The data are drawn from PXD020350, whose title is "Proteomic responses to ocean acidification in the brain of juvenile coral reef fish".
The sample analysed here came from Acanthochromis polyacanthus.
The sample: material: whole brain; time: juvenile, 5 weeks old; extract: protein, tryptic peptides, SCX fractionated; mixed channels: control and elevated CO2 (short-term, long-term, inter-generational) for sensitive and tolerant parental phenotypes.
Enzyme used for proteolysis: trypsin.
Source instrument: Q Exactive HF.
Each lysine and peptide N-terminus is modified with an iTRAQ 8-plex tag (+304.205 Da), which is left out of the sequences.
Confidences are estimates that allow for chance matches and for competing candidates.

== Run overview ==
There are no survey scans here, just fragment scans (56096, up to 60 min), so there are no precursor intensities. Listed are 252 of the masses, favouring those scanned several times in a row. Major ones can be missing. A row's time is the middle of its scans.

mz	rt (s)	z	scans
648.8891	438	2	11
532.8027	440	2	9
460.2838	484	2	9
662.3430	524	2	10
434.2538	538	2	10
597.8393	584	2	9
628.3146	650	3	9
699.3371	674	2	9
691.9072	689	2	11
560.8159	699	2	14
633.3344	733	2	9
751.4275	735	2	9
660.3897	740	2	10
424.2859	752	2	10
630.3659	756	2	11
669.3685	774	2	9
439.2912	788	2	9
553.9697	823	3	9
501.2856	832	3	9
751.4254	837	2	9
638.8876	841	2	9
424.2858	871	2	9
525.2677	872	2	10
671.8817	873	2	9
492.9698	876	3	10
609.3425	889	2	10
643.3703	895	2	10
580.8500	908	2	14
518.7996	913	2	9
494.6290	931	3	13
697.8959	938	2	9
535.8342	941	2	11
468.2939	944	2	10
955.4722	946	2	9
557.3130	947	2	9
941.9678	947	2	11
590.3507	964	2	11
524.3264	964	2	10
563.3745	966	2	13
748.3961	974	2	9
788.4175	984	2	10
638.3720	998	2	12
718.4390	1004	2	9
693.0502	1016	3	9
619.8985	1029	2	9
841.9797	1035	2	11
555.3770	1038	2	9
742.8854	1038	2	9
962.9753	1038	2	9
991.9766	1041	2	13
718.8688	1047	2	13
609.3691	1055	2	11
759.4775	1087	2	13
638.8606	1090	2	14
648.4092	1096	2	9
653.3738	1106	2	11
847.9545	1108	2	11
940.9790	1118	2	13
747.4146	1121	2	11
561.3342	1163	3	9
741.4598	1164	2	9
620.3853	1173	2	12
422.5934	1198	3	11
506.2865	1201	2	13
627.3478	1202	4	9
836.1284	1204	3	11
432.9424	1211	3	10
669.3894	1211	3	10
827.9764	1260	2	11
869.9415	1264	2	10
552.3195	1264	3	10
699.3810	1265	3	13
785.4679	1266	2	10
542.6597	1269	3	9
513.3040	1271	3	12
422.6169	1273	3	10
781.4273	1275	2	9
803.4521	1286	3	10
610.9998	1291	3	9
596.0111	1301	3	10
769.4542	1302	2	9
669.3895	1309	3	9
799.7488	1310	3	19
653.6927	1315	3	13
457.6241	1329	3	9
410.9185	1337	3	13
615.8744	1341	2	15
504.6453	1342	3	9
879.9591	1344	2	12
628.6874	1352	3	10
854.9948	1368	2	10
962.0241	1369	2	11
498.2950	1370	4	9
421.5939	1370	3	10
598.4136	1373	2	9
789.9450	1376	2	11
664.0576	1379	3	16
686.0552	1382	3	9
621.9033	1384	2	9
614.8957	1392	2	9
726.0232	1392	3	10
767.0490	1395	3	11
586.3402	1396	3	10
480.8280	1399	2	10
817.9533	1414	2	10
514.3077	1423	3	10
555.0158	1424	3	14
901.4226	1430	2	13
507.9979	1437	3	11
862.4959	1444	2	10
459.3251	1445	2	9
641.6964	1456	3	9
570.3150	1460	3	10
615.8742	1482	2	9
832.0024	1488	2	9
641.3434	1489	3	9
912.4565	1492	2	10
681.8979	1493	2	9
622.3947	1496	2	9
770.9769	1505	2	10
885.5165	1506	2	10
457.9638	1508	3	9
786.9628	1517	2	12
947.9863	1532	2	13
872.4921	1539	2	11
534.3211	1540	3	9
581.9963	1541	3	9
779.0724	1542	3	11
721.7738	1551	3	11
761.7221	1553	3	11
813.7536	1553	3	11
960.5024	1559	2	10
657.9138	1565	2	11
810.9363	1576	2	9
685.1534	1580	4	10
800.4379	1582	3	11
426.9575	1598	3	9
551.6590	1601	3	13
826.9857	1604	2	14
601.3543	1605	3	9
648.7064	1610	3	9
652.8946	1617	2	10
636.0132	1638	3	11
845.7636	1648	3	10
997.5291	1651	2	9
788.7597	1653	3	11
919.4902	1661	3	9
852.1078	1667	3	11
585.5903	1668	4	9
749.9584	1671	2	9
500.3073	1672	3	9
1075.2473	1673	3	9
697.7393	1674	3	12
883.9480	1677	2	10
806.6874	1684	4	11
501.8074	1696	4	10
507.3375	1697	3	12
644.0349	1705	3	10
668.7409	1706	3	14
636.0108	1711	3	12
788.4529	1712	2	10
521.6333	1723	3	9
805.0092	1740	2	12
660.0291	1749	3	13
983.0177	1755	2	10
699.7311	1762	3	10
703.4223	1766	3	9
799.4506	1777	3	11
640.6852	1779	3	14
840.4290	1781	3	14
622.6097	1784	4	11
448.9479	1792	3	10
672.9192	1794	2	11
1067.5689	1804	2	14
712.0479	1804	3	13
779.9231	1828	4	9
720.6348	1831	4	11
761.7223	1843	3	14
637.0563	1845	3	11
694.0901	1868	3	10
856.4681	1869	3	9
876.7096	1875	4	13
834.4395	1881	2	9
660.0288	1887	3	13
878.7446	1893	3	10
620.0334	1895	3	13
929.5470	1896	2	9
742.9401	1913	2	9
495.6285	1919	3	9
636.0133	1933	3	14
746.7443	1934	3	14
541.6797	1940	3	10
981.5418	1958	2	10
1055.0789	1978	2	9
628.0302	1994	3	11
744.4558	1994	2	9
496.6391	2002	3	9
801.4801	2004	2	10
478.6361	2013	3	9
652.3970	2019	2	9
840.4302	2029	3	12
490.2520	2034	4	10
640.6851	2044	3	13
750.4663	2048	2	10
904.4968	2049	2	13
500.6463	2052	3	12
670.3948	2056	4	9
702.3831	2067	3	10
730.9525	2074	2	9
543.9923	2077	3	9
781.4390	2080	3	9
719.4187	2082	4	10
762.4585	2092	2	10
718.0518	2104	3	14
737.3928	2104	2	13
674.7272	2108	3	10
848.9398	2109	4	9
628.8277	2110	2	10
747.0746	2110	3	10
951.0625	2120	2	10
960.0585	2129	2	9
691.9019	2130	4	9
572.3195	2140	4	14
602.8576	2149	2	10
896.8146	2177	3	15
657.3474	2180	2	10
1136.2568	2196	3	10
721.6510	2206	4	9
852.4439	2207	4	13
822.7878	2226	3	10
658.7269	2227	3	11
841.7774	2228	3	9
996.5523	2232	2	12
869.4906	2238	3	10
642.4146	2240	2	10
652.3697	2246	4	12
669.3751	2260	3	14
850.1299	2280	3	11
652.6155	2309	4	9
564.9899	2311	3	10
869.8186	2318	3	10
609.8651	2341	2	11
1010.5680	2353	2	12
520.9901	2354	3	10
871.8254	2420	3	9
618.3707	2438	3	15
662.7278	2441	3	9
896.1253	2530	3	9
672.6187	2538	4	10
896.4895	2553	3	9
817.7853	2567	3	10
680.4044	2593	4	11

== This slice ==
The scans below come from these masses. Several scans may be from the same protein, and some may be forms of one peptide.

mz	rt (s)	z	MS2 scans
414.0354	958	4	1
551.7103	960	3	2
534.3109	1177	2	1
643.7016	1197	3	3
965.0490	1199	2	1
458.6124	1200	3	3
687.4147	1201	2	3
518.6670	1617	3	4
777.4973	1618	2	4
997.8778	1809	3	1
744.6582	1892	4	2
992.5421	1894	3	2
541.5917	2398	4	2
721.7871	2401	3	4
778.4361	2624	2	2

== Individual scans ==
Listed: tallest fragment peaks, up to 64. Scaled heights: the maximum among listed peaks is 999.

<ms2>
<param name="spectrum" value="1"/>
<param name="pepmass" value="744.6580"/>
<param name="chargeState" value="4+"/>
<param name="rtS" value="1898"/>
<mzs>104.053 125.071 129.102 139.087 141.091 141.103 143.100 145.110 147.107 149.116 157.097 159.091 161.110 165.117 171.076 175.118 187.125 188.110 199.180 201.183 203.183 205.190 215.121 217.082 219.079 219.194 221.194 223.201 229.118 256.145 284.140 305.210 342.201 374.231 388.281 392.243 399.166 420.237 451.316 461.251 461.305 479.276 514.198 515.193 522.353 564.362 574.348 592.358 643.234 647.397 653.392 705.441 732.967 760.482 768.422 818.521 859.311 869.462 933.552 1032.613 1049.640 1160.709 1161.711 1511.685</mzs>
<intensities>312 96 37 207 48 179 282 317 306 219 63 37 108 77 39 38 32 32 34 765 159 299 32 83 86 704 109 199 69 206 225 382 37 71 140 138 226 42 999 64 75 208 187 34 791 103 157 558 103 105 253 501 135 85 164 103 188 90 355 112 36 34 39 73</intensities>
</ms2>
Peak annotations: y1+ +K (451.316); y2+ +A (522.353); y3+ +M (653.392); y4+ +D (768.422); y5+ +T (869.462); y10+ (1511.685); b1+ +S (392.243); b2+ +S (479.276); b3+ +I (592.358); b4+ +L (705.441); b5+ +L (818.521); b6+ +D (933.552); b7+ +V (1032.613); b8++ +K (732.967); b3-H2O+ (574.348); a3+ (564.362); internal TD (217.082); internal LD (229.118); internal PW-CO (256.145); internal PW (284.140); internal LLD (342.201); internal PWD (399.166); internal PWDDE (643.234); internal DVK (647.397); internal LDVK (760.482); Imm-M (104.053); Imm-W (159.091); intact tag (305.210)
Plausible peptides:
* SSILLDVKPWDDETDMAK 99%

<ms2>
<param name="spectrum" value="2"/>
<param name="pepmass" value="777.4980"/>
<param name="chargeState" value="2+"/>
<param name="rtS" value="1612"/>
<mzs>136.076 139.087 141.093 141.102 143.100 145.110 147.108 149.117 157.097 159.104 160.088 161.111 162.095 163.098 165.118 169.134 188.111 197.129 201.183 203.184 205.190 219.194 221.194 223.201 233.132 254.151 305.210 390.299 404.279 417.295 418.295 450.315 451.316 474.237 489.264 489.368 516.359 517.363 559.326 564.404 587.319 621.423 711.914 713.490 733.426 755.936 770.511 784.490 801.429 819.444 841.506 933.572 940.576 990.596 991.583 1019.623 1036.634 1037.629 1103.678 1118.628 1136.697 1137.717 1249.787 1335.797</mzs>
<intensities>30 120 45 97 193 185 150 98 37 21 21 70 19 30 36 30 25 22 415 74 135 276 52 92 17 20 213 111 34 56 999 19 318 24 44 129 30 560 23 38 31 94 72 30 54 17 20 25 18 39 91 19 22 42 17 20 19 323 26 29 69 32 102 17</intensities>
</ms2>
Peak annotations: y1+ +K (451.316); y2+ +I (564.404); y3+ +G (621.423); y4+ +Y (784.490); y5+ +G (841.506); y6+ +V (940.576); y7+ +P (1037.629); y8+ +V (1136.697); b1+ +L (418.295); b2+ +V (517.363); b4+ +PV (713.490); b5+ +G (770.511); b6+ +Y (933.572); b7+ +G (990.596); b8+ +I (1103.678); a1+ (390.299); a2+ (489.368); internal VG (157.097); internal VP-CO (169.134); internal VP (197.129); internal PVG (254.151); internal PVGYG (474.237); internal PVGYGI (587.319); Imm-Y (136.076); intact tag (305.210)
Plausible peptides:
* LVPVGYGIK 99%

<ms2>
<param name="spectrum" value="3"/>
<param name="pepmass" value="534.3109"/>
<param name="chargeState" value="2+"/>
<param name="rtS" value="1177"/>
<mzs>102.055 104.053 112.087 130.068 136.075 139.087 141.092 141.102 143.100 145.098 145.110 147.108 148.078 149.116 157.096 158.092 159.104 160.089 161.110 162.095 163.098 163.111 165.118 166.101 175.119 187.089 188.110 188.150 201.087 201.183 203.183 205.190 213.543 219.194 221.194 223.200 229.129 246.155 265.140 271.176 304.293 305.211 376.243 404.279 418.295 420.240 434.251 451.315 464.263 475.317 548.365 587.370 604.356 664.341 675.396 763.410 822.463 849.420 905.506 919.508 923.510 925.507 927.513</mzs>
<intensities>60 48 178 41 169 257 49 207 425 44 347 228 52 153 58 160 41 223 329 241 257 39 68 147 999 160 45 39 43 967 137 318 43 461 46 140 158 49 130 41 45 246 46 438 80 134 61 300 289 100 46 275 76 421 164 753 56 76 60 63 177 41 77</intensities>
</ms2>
Peak annotations: y1+ +R (175.119); y2+ +A (246.155); y4+ +AF (464.263); y6+ +AE (664.341); b1+ +V (404.279); b2+ +A (475.317); b3+ +E (604.356); b4+ +A (675.396); b5+ +F (822.463); y1-NH3+ (158.092); y2-NH3+ (229.129); Imm-E (102.055); Imm-R-NH3 (112.087); intact tag (305.211)
Plausible peptides:
* VAEAFAR 99%

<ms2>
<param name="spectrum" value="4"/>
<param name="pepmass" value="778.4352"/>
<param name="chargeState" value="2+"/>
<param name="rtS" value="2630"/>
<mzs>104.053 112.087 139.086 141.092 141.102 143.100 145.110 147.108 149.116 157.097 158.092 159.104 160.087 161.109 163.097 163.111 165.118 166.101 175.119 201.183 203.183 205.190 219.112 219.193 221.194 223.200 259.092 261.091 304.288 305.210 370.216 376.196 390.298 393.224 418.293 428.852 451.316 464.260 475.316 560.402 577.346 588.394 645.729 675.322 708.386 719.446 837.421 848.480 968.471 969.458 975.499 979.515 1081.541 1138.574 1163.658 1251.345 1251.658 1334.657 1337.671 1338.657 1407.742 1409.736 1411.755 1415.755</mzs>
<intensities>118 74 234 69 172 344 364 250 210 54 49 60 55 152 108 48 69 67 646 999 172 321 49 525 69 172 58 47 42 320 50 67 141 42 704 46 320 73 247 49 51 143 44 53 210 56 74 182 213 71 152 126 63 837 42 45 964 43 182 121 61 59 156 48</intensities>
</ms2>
Peak annotations: y1+ +R (175.119); y3+ +FA (393.224); y4+ +A (464.260); y5+ +I (577.346); y6+ +M (708.386); y7+ +E (837.421); y8+ +M (968.471); y9+ +L (1081.541); y10+ +G (1138.574); b1+ +L (418.293); b2+ +G (475.316); b3+ +L (588.394); b4+ +M (719.446); b5+ +E (848.480); b6+ +M (979.515); b8+ +IA (1163.658); y1-NH3+ (158.092); y3-NH3+ (376.196); a1+ (390.298); a3+ (560.402); Imm-M (104.053); Imm-R-NH3 (112.087); intact tag (305.210)
Plausible peptides:
* LGLMEMIAFAR 99%

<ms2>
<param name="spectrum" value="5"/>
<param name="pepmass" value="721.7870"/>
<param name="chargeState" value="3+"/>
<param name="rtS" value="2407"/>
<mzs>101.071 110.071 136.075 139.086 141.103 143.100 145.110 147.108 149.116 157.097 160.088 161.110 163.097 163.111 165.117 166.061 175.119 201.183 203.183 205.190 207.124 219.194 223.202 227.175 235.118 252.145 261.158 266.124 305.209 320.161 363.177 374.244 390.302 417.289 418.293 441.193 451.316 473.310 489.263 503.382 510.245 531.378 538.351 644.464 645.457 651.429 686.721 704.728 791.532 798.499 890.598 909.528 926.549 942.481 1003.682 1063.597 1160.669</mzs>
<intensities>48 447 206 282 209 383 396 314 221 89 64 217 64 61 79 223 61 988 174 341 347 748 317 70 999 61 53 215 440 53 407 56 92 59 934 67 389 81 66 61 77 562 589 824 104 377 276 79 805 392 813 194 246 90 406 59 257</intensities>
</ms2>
Peak annotations: y1+ +K (451.316); y2+ +S (538.351); y3+ +I (651.429); y4+ +F (798.499); y5+ +Q (926.549); y7+ +PH (1160.669); b1+ +I (418.293); b2+ +L (531.378); b3+ +I (644.464); b4+ +F (791.532); b5+ +V (890.598); b6+ +I (1003.682); y5-NH3+ (909.528); a1+ (390.302); a2+ (503.382); internal PH-CO (207.124); internal LI (227.175); internal PH (235.118); internal IF (261.158); internal HQ (266.124); internal PHQ (363.177); internal LIF (374.244); internal LIFV (473.310); internal PHQF (510.245); Imm-Q (101.071); Imm-H (110.071); intact tag (305.209)
Plausible peptides:
* ILIFVIPHQFISK 99%

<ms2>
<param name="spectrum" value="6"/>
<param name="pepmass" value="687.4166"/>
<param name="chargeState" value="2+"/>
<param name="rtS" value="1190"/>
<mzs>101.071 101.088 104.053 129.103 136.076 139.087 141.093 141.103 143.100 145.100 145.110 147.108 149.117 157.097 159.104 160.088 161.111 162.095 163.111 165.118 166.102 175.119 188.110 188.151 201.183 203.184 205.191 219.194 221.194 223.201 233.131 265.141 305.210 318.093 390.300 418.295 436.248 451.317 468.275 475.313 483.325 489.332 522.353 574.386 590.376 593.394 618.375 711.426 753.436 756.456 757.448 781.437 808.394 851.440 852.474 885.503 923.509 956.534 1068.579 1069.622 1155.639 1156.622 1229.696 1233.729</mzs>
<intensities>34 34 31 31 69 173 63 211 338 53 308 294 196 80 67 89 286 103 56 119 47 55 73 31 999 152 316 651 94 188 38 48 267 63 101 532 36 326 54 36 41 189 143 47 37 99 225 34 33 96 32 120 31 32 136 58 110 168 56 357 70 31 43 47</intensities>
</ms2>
Peak annotations: y1+ +K (451.317); y2+ +A (522.353); y3+ +A (593.394); y4+ +Y (756.456); y5+ +E (885.503); y6+ +A (956.534); b1+ +L (418.295); b2+ +A (489.332); b3+ +E (618.375); b4+ +Y (781.437); b5+ +A (852.474); b6+ +A (923.509); a1+ (390.300); a3+ (590.376); Imm-Y (136.076); intact tag (305.210)
Plausible peptides:
* LAEYAAK 99%

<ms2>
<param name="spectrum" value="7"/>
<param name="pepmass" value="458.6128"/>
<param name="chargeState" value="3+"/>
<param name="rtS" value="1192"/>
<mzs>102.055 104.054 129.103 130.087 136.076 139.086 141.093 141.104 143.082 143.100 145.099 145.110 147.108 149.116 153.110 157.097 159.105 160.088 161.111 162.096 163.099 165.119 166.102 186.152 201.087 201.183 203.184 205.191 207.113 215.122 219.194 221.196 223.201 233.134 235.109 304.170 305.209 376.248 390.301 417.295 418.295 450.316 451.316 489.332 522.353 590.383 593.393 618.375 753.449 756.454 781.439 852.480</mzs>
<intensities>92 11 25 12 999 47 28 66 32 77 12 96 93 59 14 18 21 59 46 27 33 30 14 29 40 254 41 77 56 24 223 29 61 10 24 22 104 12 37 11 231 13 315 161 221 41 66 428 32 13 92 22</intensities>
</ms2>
The same neutral mass as scan 6, at another charge and at about the same time. Recurring here: that scan's b2+, b3+, b4+, b5+, y1+, y2+, y3+ and y4+.
Peak annotations: y1+ +K (451.316); y2+ +A (522.353); y3+ +A (593.393); y4+ +Y (756.454); b1+ +L (418.295); b2+ +A (489.332); b3+ +E (618.375); b4+ +Y (781.439); b5+ +A (852.480); a1+ (390.301); a3+ (590.383); internal AA (143.082); internal AE (201.087); internal YA-CO (207.113); internal YA (235.109); Imm-E (102.055); Imm-Y (136.076); intact tag (305.209)
Plausible peptides:
* LAEYAAK 99%

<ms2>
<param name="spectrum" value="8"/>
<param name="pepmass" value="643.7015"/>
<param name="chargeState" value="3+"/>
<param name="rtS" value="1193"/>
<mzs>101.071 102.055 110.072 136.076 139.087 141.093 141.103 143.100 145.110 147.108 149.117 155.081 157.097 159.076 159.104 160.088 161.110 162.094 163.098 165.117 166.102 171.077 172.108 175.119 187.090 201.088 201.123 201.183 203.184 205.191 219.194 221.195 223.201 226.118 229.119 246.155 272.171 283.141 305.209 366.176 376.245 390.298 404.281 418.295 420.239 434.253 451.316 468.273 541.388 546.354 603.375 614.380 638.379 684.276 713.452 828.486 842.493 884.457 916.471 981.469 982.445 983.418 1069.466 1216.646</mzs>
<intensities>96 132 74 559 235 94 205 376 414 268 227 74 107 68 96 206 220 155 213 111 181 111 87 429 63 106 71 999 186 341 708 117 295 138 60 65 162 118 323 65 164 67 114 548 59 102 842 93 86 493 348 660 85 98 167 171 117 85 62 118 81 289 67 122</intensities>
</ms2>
Peak annotations: y1+ +K (451.316); y2+ +Y (614.380); y3+ +V (713.452); y4+ +E (842.493); b1+ +L (418.295); b2+ +Q (546.354); b3+ +G (603.375); b5+ +PQ (828.486); b9+ (1216.646); a1+ (390.298); internal QGP (283.141); Imm-Q (101.071); Imm-E (102.055); Imm-Y (136.076); intact tag (305.209)
Plausible peptides:
* LQGPQTSAEVYK 99%

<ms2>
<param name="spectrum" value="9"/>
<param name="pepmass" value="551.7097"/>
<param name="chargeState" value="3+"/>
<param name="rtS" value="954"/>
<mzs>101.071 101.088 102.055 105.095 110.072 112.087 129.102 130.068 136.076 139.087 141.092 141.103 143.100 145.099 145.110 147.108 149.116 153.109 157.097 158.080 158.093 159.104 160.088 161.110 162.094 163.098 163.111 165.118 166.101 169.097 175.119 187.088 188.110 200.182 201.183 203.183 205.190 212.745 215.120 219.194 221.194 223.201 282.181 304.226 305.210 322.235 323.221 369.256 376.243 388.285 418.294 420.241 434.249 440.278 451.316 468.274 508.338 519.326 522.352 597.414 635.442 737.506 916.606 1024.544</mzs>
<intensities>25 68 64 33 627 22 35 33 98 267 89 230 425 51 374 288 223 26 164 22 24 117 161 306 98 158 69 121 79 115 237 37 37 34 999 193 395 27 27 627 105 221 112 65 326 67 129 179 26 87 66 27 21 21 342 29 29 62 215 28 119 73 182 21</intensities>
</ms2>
Peak annotations: y1+ +K (451.316); y2+ +A (522.352); y3+ +I (635.442); y6+ +PAL (916.606); b1+ +K (737.506); b1++ (369.256); intact tag (305.210)
Plausible peptides:
* KPALIAK 90%

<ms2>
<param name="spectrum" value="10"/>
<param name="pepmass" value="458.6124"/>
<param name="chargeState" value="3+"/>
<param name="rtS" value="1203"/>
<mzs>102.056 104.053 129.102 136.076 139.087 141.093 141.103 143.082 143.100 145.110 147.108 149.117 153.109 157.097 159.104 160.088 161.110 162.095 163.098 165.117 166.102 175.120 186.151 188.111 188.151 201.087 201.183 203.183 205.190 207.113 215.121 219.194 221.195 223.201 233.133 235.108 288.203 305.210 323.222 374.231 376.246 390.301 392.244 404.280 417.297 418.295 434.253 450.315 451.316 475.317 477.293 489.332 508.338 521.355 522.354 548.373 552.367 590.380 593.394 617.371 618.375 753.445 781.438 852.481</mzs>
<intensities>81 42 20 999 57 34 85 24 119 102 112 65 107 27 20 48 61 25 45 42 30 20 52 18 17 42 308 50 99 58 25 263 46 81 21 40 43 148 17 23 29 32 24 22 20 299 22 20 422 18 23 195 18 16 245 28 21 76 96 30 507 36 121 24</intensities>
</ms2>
Same precursor as scan 7 and at about the same time. The peaks in common include that scan's b1+, b2+, b3+, b4+, b5+, y1+, y2+ and y3+.
Peak annotations: y1+ +K (451.316); y2+ +A (522.354); y3+ +A (593.394); b1+ +L (418.295); b2+ +A (489.332); b3+ +E (618.375); b4+ +Y (781.438); b5+ +A (852.481); a1+ (390.301); a3+ (590.380); a4+ (753.445); internal AA (143.082); internal AE (201.087); internal YA-CO (207.113); internal YA (235.108); Imm-E (102.056); Imm-Y (136.076); intact tag (305.210)
Plausible peptides:
* LAEYAAK 99%

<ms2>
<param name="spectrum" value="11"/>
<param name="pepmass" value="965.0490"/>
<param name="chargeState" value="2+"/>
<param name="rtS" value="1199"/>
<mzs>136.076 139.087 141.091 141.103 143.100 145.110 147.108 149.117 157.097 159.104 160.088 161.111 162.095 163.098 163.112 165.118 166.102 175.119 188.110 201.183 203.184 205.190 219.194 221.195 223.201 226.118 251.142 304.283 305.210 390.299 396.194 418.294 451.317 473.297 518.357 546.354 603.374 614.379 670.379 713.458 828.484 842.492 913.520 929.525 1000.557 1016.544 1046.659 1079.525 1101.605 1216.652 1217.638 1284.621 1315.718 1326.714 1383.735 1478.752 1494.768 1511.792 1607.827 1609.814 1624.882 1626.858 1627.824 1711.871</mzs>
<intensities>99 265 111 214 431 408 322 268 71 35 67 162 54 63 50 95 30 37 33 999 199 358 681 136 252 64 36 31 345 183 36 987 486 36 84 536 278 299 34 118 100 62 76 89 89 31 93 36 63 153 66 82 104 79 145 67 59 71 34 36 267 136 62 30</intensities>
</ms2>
Same neutral mass as scan 8, in a different charge state and at about the same time. Recurring here: that scan's b1+, b2+, b3+, b5+, b9+, y1+, y2+ and y4+.
Peak annotations: y1+ +K (451.317); y2+ +Y (614.379); y4+ +EV (842.492); y5+ +A (913.520); y6+ +S (1000.557); y7+ +T (1101.605); y9+ +PQ (1326.714); y10+ +G (1383.735); y11+ +Q (1511.792); b1+ +L (418.294); b2+ +Q (546.354); b3+ +G (603.374); b5+ +PQ (828.484); b6+ +T (929.525); b9+ +SAE (1216.652); b10+ +V (1315.718); y11-NH3+ (1494.768); a1+ (390.299); a2+ (518.357); Imm-Y (136.076); intact tag (305.210)
Plausible peptides:
* LQGPQTSAEVYK 99%

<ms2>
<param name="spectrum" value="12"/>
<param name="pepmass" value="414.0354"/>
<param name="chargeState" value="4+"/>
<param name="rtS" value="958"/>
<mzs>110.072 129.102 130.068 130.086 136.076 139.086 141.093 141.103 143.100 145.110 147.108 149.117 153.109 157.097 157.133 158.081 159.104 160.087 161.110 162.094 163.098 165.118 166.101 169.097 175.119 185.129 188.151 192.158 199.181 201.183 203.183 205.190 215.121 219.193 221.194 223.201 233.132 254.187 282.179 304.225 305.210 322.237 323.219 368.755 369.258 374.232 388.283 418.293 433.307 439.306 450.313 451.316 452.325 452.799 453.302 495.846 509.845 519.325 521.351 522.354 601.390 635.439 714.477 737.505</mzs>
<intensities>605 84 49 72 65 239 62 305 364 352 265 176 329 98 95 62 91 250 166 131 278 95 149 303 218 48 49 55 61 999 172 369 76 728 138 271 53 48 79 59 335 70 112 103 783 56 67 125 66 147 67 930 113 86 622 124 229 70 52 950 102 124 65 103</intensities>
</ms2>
The same neutral mass as scan 9, in a different charge state and at about the same time. The peaks in common include that scan's b1+, b1++, y1+, y2+ and y3+.
Peak annotations: y1+ +K (451.316); y2+ +A (522.354); y3+ +I (635.439); b1+ +K (737.505); b1++ (369.258); b3++ +PA (453.302); b4++ +L (509.845); y1-H2O+ (433.307); internal PAL (282.179); intact tag (305.210)
Plausible peptides:
* KPALIAK 99%

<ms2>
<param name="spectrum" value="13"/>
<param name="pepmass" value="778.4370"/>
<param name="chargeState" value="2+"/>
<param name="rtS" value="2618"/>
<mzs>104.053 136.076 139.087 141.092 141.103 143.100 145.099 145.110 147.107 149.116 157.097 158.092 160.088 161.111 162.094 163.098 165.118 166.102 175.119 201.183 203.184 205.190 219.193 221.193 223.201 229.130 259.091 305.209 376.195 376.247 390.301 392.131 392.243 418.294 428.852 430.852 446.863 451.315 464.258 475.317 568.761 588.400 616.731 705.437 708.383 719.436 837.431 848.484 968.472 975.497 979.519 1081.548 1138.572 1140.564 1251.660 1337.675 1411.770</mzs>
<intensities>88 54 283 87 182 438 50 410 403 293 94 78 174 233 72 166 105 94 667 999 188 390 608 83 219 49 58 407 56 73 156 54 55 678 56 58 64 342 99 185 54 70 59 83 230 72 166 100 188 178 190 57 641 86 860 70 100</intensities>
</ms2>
The same precursor as scan 4 and at about the same time. Shared peaks include that scan's b6+, y1+, y4+, y6+, y7+, y8+, y9+ and y10+.
Peak annotations: y1+ +R (175.119); y4+ +AFA (464.258); y6+ +MI (708.383); y7+ +E (837.431); y8+ +M (968.472); y9+ +L (1081.548); y10+ +G (1138.572); b1+ +L (418.294); b2+ +G (475.317); b3+ +L (588.400); b4+ +M (719.436); b5+ +E (848.484); b6+ +M (979.519); y1-NH3+ (158.092); y2-NH3+ (229.130); y3-NH3+ (376.195); a1+ (390.301); internal MEM (392.131); Imm-M (104.053); intact tag (305.209)
Plausible peptides:
* LGLMEMIAFAR 99%

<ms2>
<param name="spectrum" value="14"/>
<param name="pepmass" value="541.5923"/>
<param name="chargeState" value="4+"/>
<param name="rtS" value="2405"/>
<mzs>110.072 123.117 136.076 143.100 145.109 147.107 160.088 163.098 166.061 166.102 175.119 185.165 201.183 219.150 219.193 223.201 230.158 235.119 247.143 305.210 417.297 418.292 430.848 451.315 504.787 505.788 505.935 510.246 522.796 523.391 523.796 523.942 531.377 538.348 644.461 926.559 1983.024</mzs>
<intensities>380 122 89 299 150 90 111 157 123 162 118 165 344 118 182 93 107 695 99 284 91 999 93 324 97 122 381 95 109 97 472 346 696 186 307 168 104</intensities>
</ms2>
Same neutral mass as scan 5, at another charge and at about the same time. Shared peaks include scan 5's b1+, b2+, b3+, y1+, y2+ and y5+.
Peak annotations: y1+ +K (451.315); y2+ +S (538.348); y5+ +QFI (926.559); b1+ +I (418.292); b2+ +L (531.377); b3+ +I (644.461); y6-NH3++ (523.796); internal FV-CO (219.150); internal PH (235.119); internal FV (247.143); internal PHQF (510.246); Imm-H (110.072); intact tag (305.210)
Plausible peptides:
* ILIFVIPHQFISK 99%

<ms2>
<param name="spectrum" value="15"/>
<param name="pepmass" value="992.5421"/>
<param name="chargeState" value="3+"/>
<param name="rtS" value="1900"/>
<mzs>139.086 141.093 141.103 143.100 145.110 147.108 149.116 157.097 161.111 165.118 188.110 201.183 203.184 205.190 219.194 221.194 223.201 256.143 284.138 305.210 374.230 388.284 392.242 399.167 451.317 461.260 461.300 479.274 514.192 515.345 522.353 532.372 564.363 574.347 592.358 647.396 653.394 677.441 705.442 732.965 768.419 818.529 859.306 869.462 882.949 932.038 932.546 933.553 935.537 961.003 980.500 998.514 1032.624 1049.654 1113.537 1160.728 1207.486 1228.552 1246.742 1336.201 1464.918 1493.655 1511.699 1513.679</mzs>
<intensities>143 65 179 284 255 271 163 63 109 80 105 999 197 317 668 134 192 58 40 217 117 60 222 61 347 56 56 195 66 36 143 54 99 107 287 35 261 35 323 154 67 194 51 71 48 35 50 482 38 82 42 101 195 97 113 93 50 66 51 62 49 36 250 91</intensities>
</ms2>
The same neutral mass as scan 1, in a different charge state and at about the same time. The peaks in common include scan 1's b7+, b8++, y1+, y2+, y3+, y4+, y5+ and y10+.
Peak annotations: y1+ +K (451.317); y2+ +A (522.353); y3+ +M (653.394); y4+ +D (768.419); y5+ +T (869.462); y6+ +E (998.514); y7+ +D (1113.537); y8+ +D (1228.552); y10+ +PW (1511.699); b1+ +S (392.242); b2+ +S (479.274); b3+ +I (592.358); b4+ +L (705.442); b5+ +L (818.529); b6+ +D (933.553); b7+ +V (1032.624); b8+ +K (1464.918); b8++ (732.965); b11++ +PWD (932.038); y6-H2O+ (980.500); b2-H2O+ (461.260); b3-H2O+ (574.347); a3+ (564.363); internal PWD (399.167); internal PWDD (514.192); internal DVK (647.396); intact tag (305.210); b11++ isotope (932.546)
Plausible peptides:
* SSILLDVKPWDDETDMAK 99%

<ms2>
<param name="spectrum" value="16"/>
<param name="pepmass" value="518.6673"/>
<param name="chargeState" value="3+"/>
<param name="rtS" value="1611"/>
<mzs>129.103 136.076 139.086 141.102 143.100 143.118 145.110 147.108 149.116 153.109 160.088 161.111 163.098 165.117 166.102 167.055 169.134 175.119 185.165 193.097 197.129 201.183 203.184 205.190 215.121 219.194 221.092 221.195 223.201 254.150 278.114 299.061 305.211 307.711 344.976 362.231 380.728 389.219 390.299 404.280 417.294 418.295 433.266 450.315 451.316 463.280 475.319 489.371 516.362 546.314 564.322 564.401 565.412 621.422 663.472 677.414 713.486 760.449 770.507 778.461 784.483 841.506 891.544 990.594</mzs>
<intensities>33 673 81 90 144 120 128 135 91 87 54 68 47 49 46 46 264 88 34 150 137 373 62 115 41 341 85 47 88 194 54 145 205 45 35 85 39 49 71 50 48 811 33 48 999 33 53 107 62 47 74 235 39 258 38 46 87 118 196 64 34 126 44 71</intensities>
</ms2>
Same neutral mass as scan 2, at another charge and at about the same time. Shared peaks include that scan's b4+, b5+, b7+, y1+, y2+, y3+, y4+ and y5+.
Peak annotations: y1+ +K (451.316); y2+ +I (564.401); y3+ +G (621.422); y4+ +Y (784.483); y5+ +G (841.506); b1+ +L (418.295); b4+ +VPV (713.486); b5+ +G (770.507); b7+ +YG (990.594); a1+ (390.299); a2+ (489.371); internal VP-CO (169.134); internal GY-CO (193.097); internal VP (197.129); internal GY (221.092); internal PVG (254.150); internal GYG (278.114); Imm-Y (136.076); intact tag (305.211)
Plausible peptides:
* LVPVGYGIK 99%

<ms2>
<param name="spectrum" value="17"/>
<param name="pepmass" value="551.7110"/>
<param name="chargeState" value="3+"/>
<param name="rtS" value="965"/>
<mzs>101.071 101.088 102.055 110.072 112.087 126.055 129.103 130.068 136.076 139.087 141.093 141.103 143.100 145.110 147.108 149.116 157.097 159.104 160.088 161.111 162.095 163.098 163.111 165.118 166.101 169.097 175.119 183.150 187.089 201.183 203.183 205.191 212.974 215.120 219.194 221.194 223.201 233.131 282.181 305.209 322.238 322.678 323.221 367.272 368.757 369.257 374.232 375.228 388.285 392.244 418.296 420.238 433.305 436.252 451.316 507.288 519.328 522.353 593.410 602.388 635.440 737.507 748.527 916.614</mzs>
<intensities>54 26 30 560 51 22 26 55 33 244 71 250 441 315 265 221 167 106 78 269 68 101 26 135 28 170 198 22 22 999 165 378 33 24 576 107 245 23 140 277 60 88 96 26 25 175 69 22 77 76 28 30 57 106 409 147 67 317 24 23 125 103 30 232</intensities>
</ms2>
Same neutral mass as scan 12, at another charge and at about the same time. Recurring here: that scan's b1+, b1++, y1+, y2+ and y3+.
Peak annotations: y1+ +K (451.316); y2+ +A (522.353); y3+ +I (635.440); y4+ +L (748.527); y6+ +PA (916.614); b1+ +K (737.507); b1++ (369.257); y1-H2O+ (433.305); intact tag (305.209)
Plausible peptides:
* KPALIAK 90%

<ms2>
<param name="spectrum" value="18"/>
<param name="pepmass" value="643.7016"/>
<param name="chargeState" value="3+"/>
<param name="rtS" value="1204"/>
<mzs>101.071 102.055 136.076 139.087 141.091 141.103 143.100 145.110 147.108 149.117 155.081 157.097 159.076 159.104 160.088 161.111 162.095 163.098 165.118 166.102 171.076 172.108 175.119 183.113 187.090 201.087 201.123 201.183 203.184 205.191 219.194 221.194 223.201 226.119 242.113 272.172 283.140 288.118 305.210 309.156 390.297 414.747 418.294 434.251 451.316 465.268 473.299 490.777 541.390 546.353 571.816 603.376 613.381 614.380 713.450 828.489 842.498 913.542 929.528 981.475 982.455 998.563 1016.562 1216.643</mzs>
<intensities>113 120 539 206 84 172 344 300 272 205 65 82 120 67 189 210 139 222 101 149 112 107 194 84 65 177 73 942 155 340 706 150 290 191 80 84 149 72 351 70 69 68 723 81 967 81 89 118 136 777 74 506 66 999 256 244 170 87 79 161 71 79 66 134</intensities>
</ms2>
The same precursor as scan 8 and at about the same time. Shared peaks include that scan's b2+, b3+, b5+, b9+, y1+, y2+, y3+ and y4+.
Peak annotations: y1+ +K (451.316); y2+ +Y (614.380); y3+ +V (713.450); y4+ +E (842.498); y5+ +A (913.542); b1+ +L (418.294); b2+ +Q (546.353); b3+ +G (603.376); b5+ +PQ (828.489); b6+ +T (929.528); b7+ +S (1016.562); b9+ +AE (1216.643); b7-H2O+ (998.563); a1+ (390.297); internal GP (155.081); internal SA (159.076); internal AE (201.087); internal PQ (226.119); internal QGP (283.140); internal SAE (288.118); Imm-Q (101.071); Imm-E (102.055); Imm-Y (136.076); intact tag (305.210)
Plausible peptides:
* LQGPQTSAEVYK 99%

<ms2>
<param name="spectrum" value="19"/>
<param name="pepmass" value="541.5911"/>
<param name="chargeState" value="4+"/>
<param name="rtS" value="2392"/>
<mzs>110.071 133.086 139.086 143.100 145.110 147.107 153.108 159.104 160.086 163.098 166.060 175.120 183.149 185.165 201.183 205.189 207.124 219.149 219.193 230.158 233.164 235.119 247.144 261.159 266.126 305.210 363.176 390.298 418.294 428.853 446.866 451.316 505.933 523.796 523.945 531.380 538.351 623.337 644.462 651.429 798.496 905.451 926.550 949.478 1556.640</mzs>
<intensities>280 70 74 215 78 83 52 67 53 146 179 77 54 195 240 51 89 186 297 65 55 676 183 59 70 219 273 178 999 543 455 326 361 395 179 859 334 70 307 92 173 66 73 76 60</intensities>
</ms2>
The same neutral mass as scan 5, in a different charge state and at about the same time. The peaks in common include scan 5's b1+, b2+, b3+, y1+, y2+, y3+, y4+ and y5+.
Peak annotations: y1+ +K (451.316); y2+ +S (538.351); y3+ +I (651.429); y4+ +F (798.496); y5+ +Q (926.550); b1+ +I (418.294); b2+ +L (531.380); b3+ +I (644.462); y2-NH3++ (261.159); y6-NH3++ (523.796); a1+ (390.298); internal PH-CO (207.124); internal FV-CO (219.149); internal PH (235.119); internal FV (247.144); internal HQ (266.126); internal PHQ (363.176); Imm-H (110.071); intact tag (305.210)
Plausible peptides:
* ILIFVIPHQFISK 99%

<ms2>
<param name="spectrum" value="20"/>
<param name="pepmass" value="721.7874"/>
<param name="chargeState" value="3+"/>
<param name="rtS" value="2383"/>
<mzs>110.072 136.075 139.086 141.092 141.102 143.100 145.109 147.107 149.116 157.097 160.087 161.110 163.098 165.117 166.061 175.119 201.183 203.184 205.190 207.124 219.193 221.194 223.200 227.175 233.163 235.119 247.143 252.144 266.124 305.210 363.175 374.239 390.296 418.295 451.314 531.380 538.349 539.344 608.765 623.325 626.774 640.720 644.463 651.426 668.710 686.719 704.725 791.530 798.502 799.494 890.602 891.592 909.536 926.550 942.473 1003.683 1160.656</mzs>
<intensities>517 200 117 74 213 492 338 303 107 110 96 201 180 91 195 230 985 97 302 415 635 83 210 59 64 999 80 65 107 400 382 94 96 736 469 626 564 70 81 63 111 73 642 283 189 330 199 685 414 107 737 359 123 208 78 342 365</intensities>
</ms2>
The same neutral mass as scan 14, at another charge and at about the same time. Recurring here: scan 14's b1+, b2+, b3+, y1+, y2+ and y5+.
Peak annotations: y1+ +K (451.314); y2+ +S (538.349); y3+ +I (651.426); y4+ +F (798.502); y5+ +Q (926.550); y7+ +PH (1160.656); b1+ +I (418.295); b2+ +L (531.380); b3+ +I (644.463); b4+ +F (791.530); b5+ +V (890.602); b6+ +I (1003.683); y5-NH3+ (909.536); a1+ (390.296); internal PH-CO (207.124); internal LI (227.175); internal PH (235.119); internal FV (247.143); internal HQ (266.124); internal PHQ (363.175); internal LIF (374.239); internal PHQFI (623.325); Imm-H (110.072); intact tag (305.210)
Plausible peptides:
* ILIFVIPHQFISK 99%

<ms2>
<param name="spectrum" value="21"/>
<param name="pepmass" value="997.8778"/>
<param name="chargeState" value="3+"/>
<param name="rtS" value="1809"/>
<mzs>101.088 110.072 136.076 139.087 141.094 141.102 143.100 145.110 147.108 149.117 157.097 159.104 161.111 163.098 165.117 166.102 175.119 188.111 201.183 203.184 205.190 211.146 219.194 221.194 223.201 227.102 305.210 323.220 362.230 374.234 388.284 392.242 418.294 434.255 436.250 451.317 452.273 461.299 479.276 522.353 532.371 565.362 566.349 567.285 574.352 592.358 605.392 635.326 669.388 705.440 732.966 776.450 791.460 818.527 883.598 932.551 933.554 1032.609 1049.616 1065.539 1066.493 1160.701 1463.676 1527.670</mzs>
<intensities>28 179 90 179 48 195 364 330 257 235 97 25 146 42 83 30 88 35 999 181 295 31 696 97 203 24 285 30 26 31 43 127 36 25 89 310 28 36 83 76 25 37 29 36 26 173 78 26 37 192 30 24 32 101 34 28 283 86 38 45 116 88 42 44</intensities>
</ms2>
Against scan 15, this peptide measures about 16.01 Da heavier. Recurring here: scan 15's b3+, b4+, b5+, b6+, b7+, b8++, y1+ and y2+. Shifted by that mass: that scan's y3+ to 669.388.
Peak annotations: y1+ +K (451.317); y2+ +A (522.353); y3+ +M(ox) (669.388); y10+ (1527.670); b1+ +S (392.242); b2+ +S (479.276); b3+ +I (592.358); b4+ +L (705.440); b5+ +L (818.527); b6+ +D (933.554); b7+ +V (1032.609); b8++ +K (732.966); y3-CH4SO+ (605.392); y7-CH4SO+ (1065.539); b3-H2O+ (574.352); intact tag (305.210)
Plausible peptides:
* SSILLDVKPWDDETDM(ox)AK 99%

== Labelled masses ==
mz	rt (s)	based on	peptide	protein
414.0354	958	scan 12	KPALIAK	Elongation factor 1-beta (A0A3Q1GKY1)
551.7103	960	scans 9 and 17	KPALIAK	Elongation factor 1-beta (A0A3Q1GKY1)
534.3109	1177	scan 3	VAEAFAR	Glycerol-3-phosphate dehydrogenase [NAD(+)] (A0A3Q1GP60)
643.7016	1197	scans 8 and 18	LQGPQTSAEVYK	Glycerol-3-phosphate dehydrogenase [NAD(+)] (A0A3Q1GP60)
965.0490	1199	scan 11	LQGPQTSAEVYK	Glycerol-3-phosphate dehydrogenase [NAD(+)] (A0A3Q1GP60)
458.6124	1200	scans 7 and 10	LAEYAAK	Elongation factor 1-beta (A0A3Q1GKY1)
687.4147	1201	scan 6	LAEYAAK	Elongation factor 1-beta (A0A3Q1GKY1)
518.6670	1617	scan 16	LVPVGYGIK	Elongation factor 1-beta (A0A3Q1GKY1)
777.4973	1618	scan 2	LVPVGYGIK	Elongation factor 1-beta (A0A3Q1GKY1)
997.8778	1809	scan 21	SSILLDVKPWDDETDM(ox)AK	Elongation factor 1-beta (A0A3Q1GKY1)
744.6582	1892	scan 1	SSILLDVKPWDDETDMAK	Elongation factor 1-beta (A0A3Q1GKY1)
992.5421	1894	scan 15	SSILLDVKPWDDETDMAK	Elongation factor 1-beta (A0A3Q1GKY1)
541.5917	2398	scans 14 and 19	ILIFVIPHQFISK	Glycerol-3-phosphate dehydrogenase [NAD(+)] (A0A3Q1GP60)
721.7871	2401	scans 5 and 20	ILIFVIPHQFISK	Glycerol-3-phosphate dehydrogenase [NAD(+)] (A0A3Q1GP60)
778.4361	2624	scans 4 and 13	LGLMEMIAFAR	Glycerol-3-phosphate dehydrogenase [NAD(+)] (A0A3Q1GP60)

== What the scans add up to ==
- Scans 1, 2, 6, 7, 9, 10, 12, 15, 16, 17 and 21: 4 peptides of Elongation factor 1-beta (A0A3Q1GKY1). These scans cover residues 746-752, 756-780 and 800-808 of its 848 residues.
- Scans 3, 4, 5, 8, 11, 13, 14, 18, 19 and 20: 4 peptides of Glycerol-3-phosphate dehydrogenase [NAD(+)] (A0A3Q1GP60). These scans cover residues 141-153, 283-293, 326-332 and 350-361 of its 402 residues.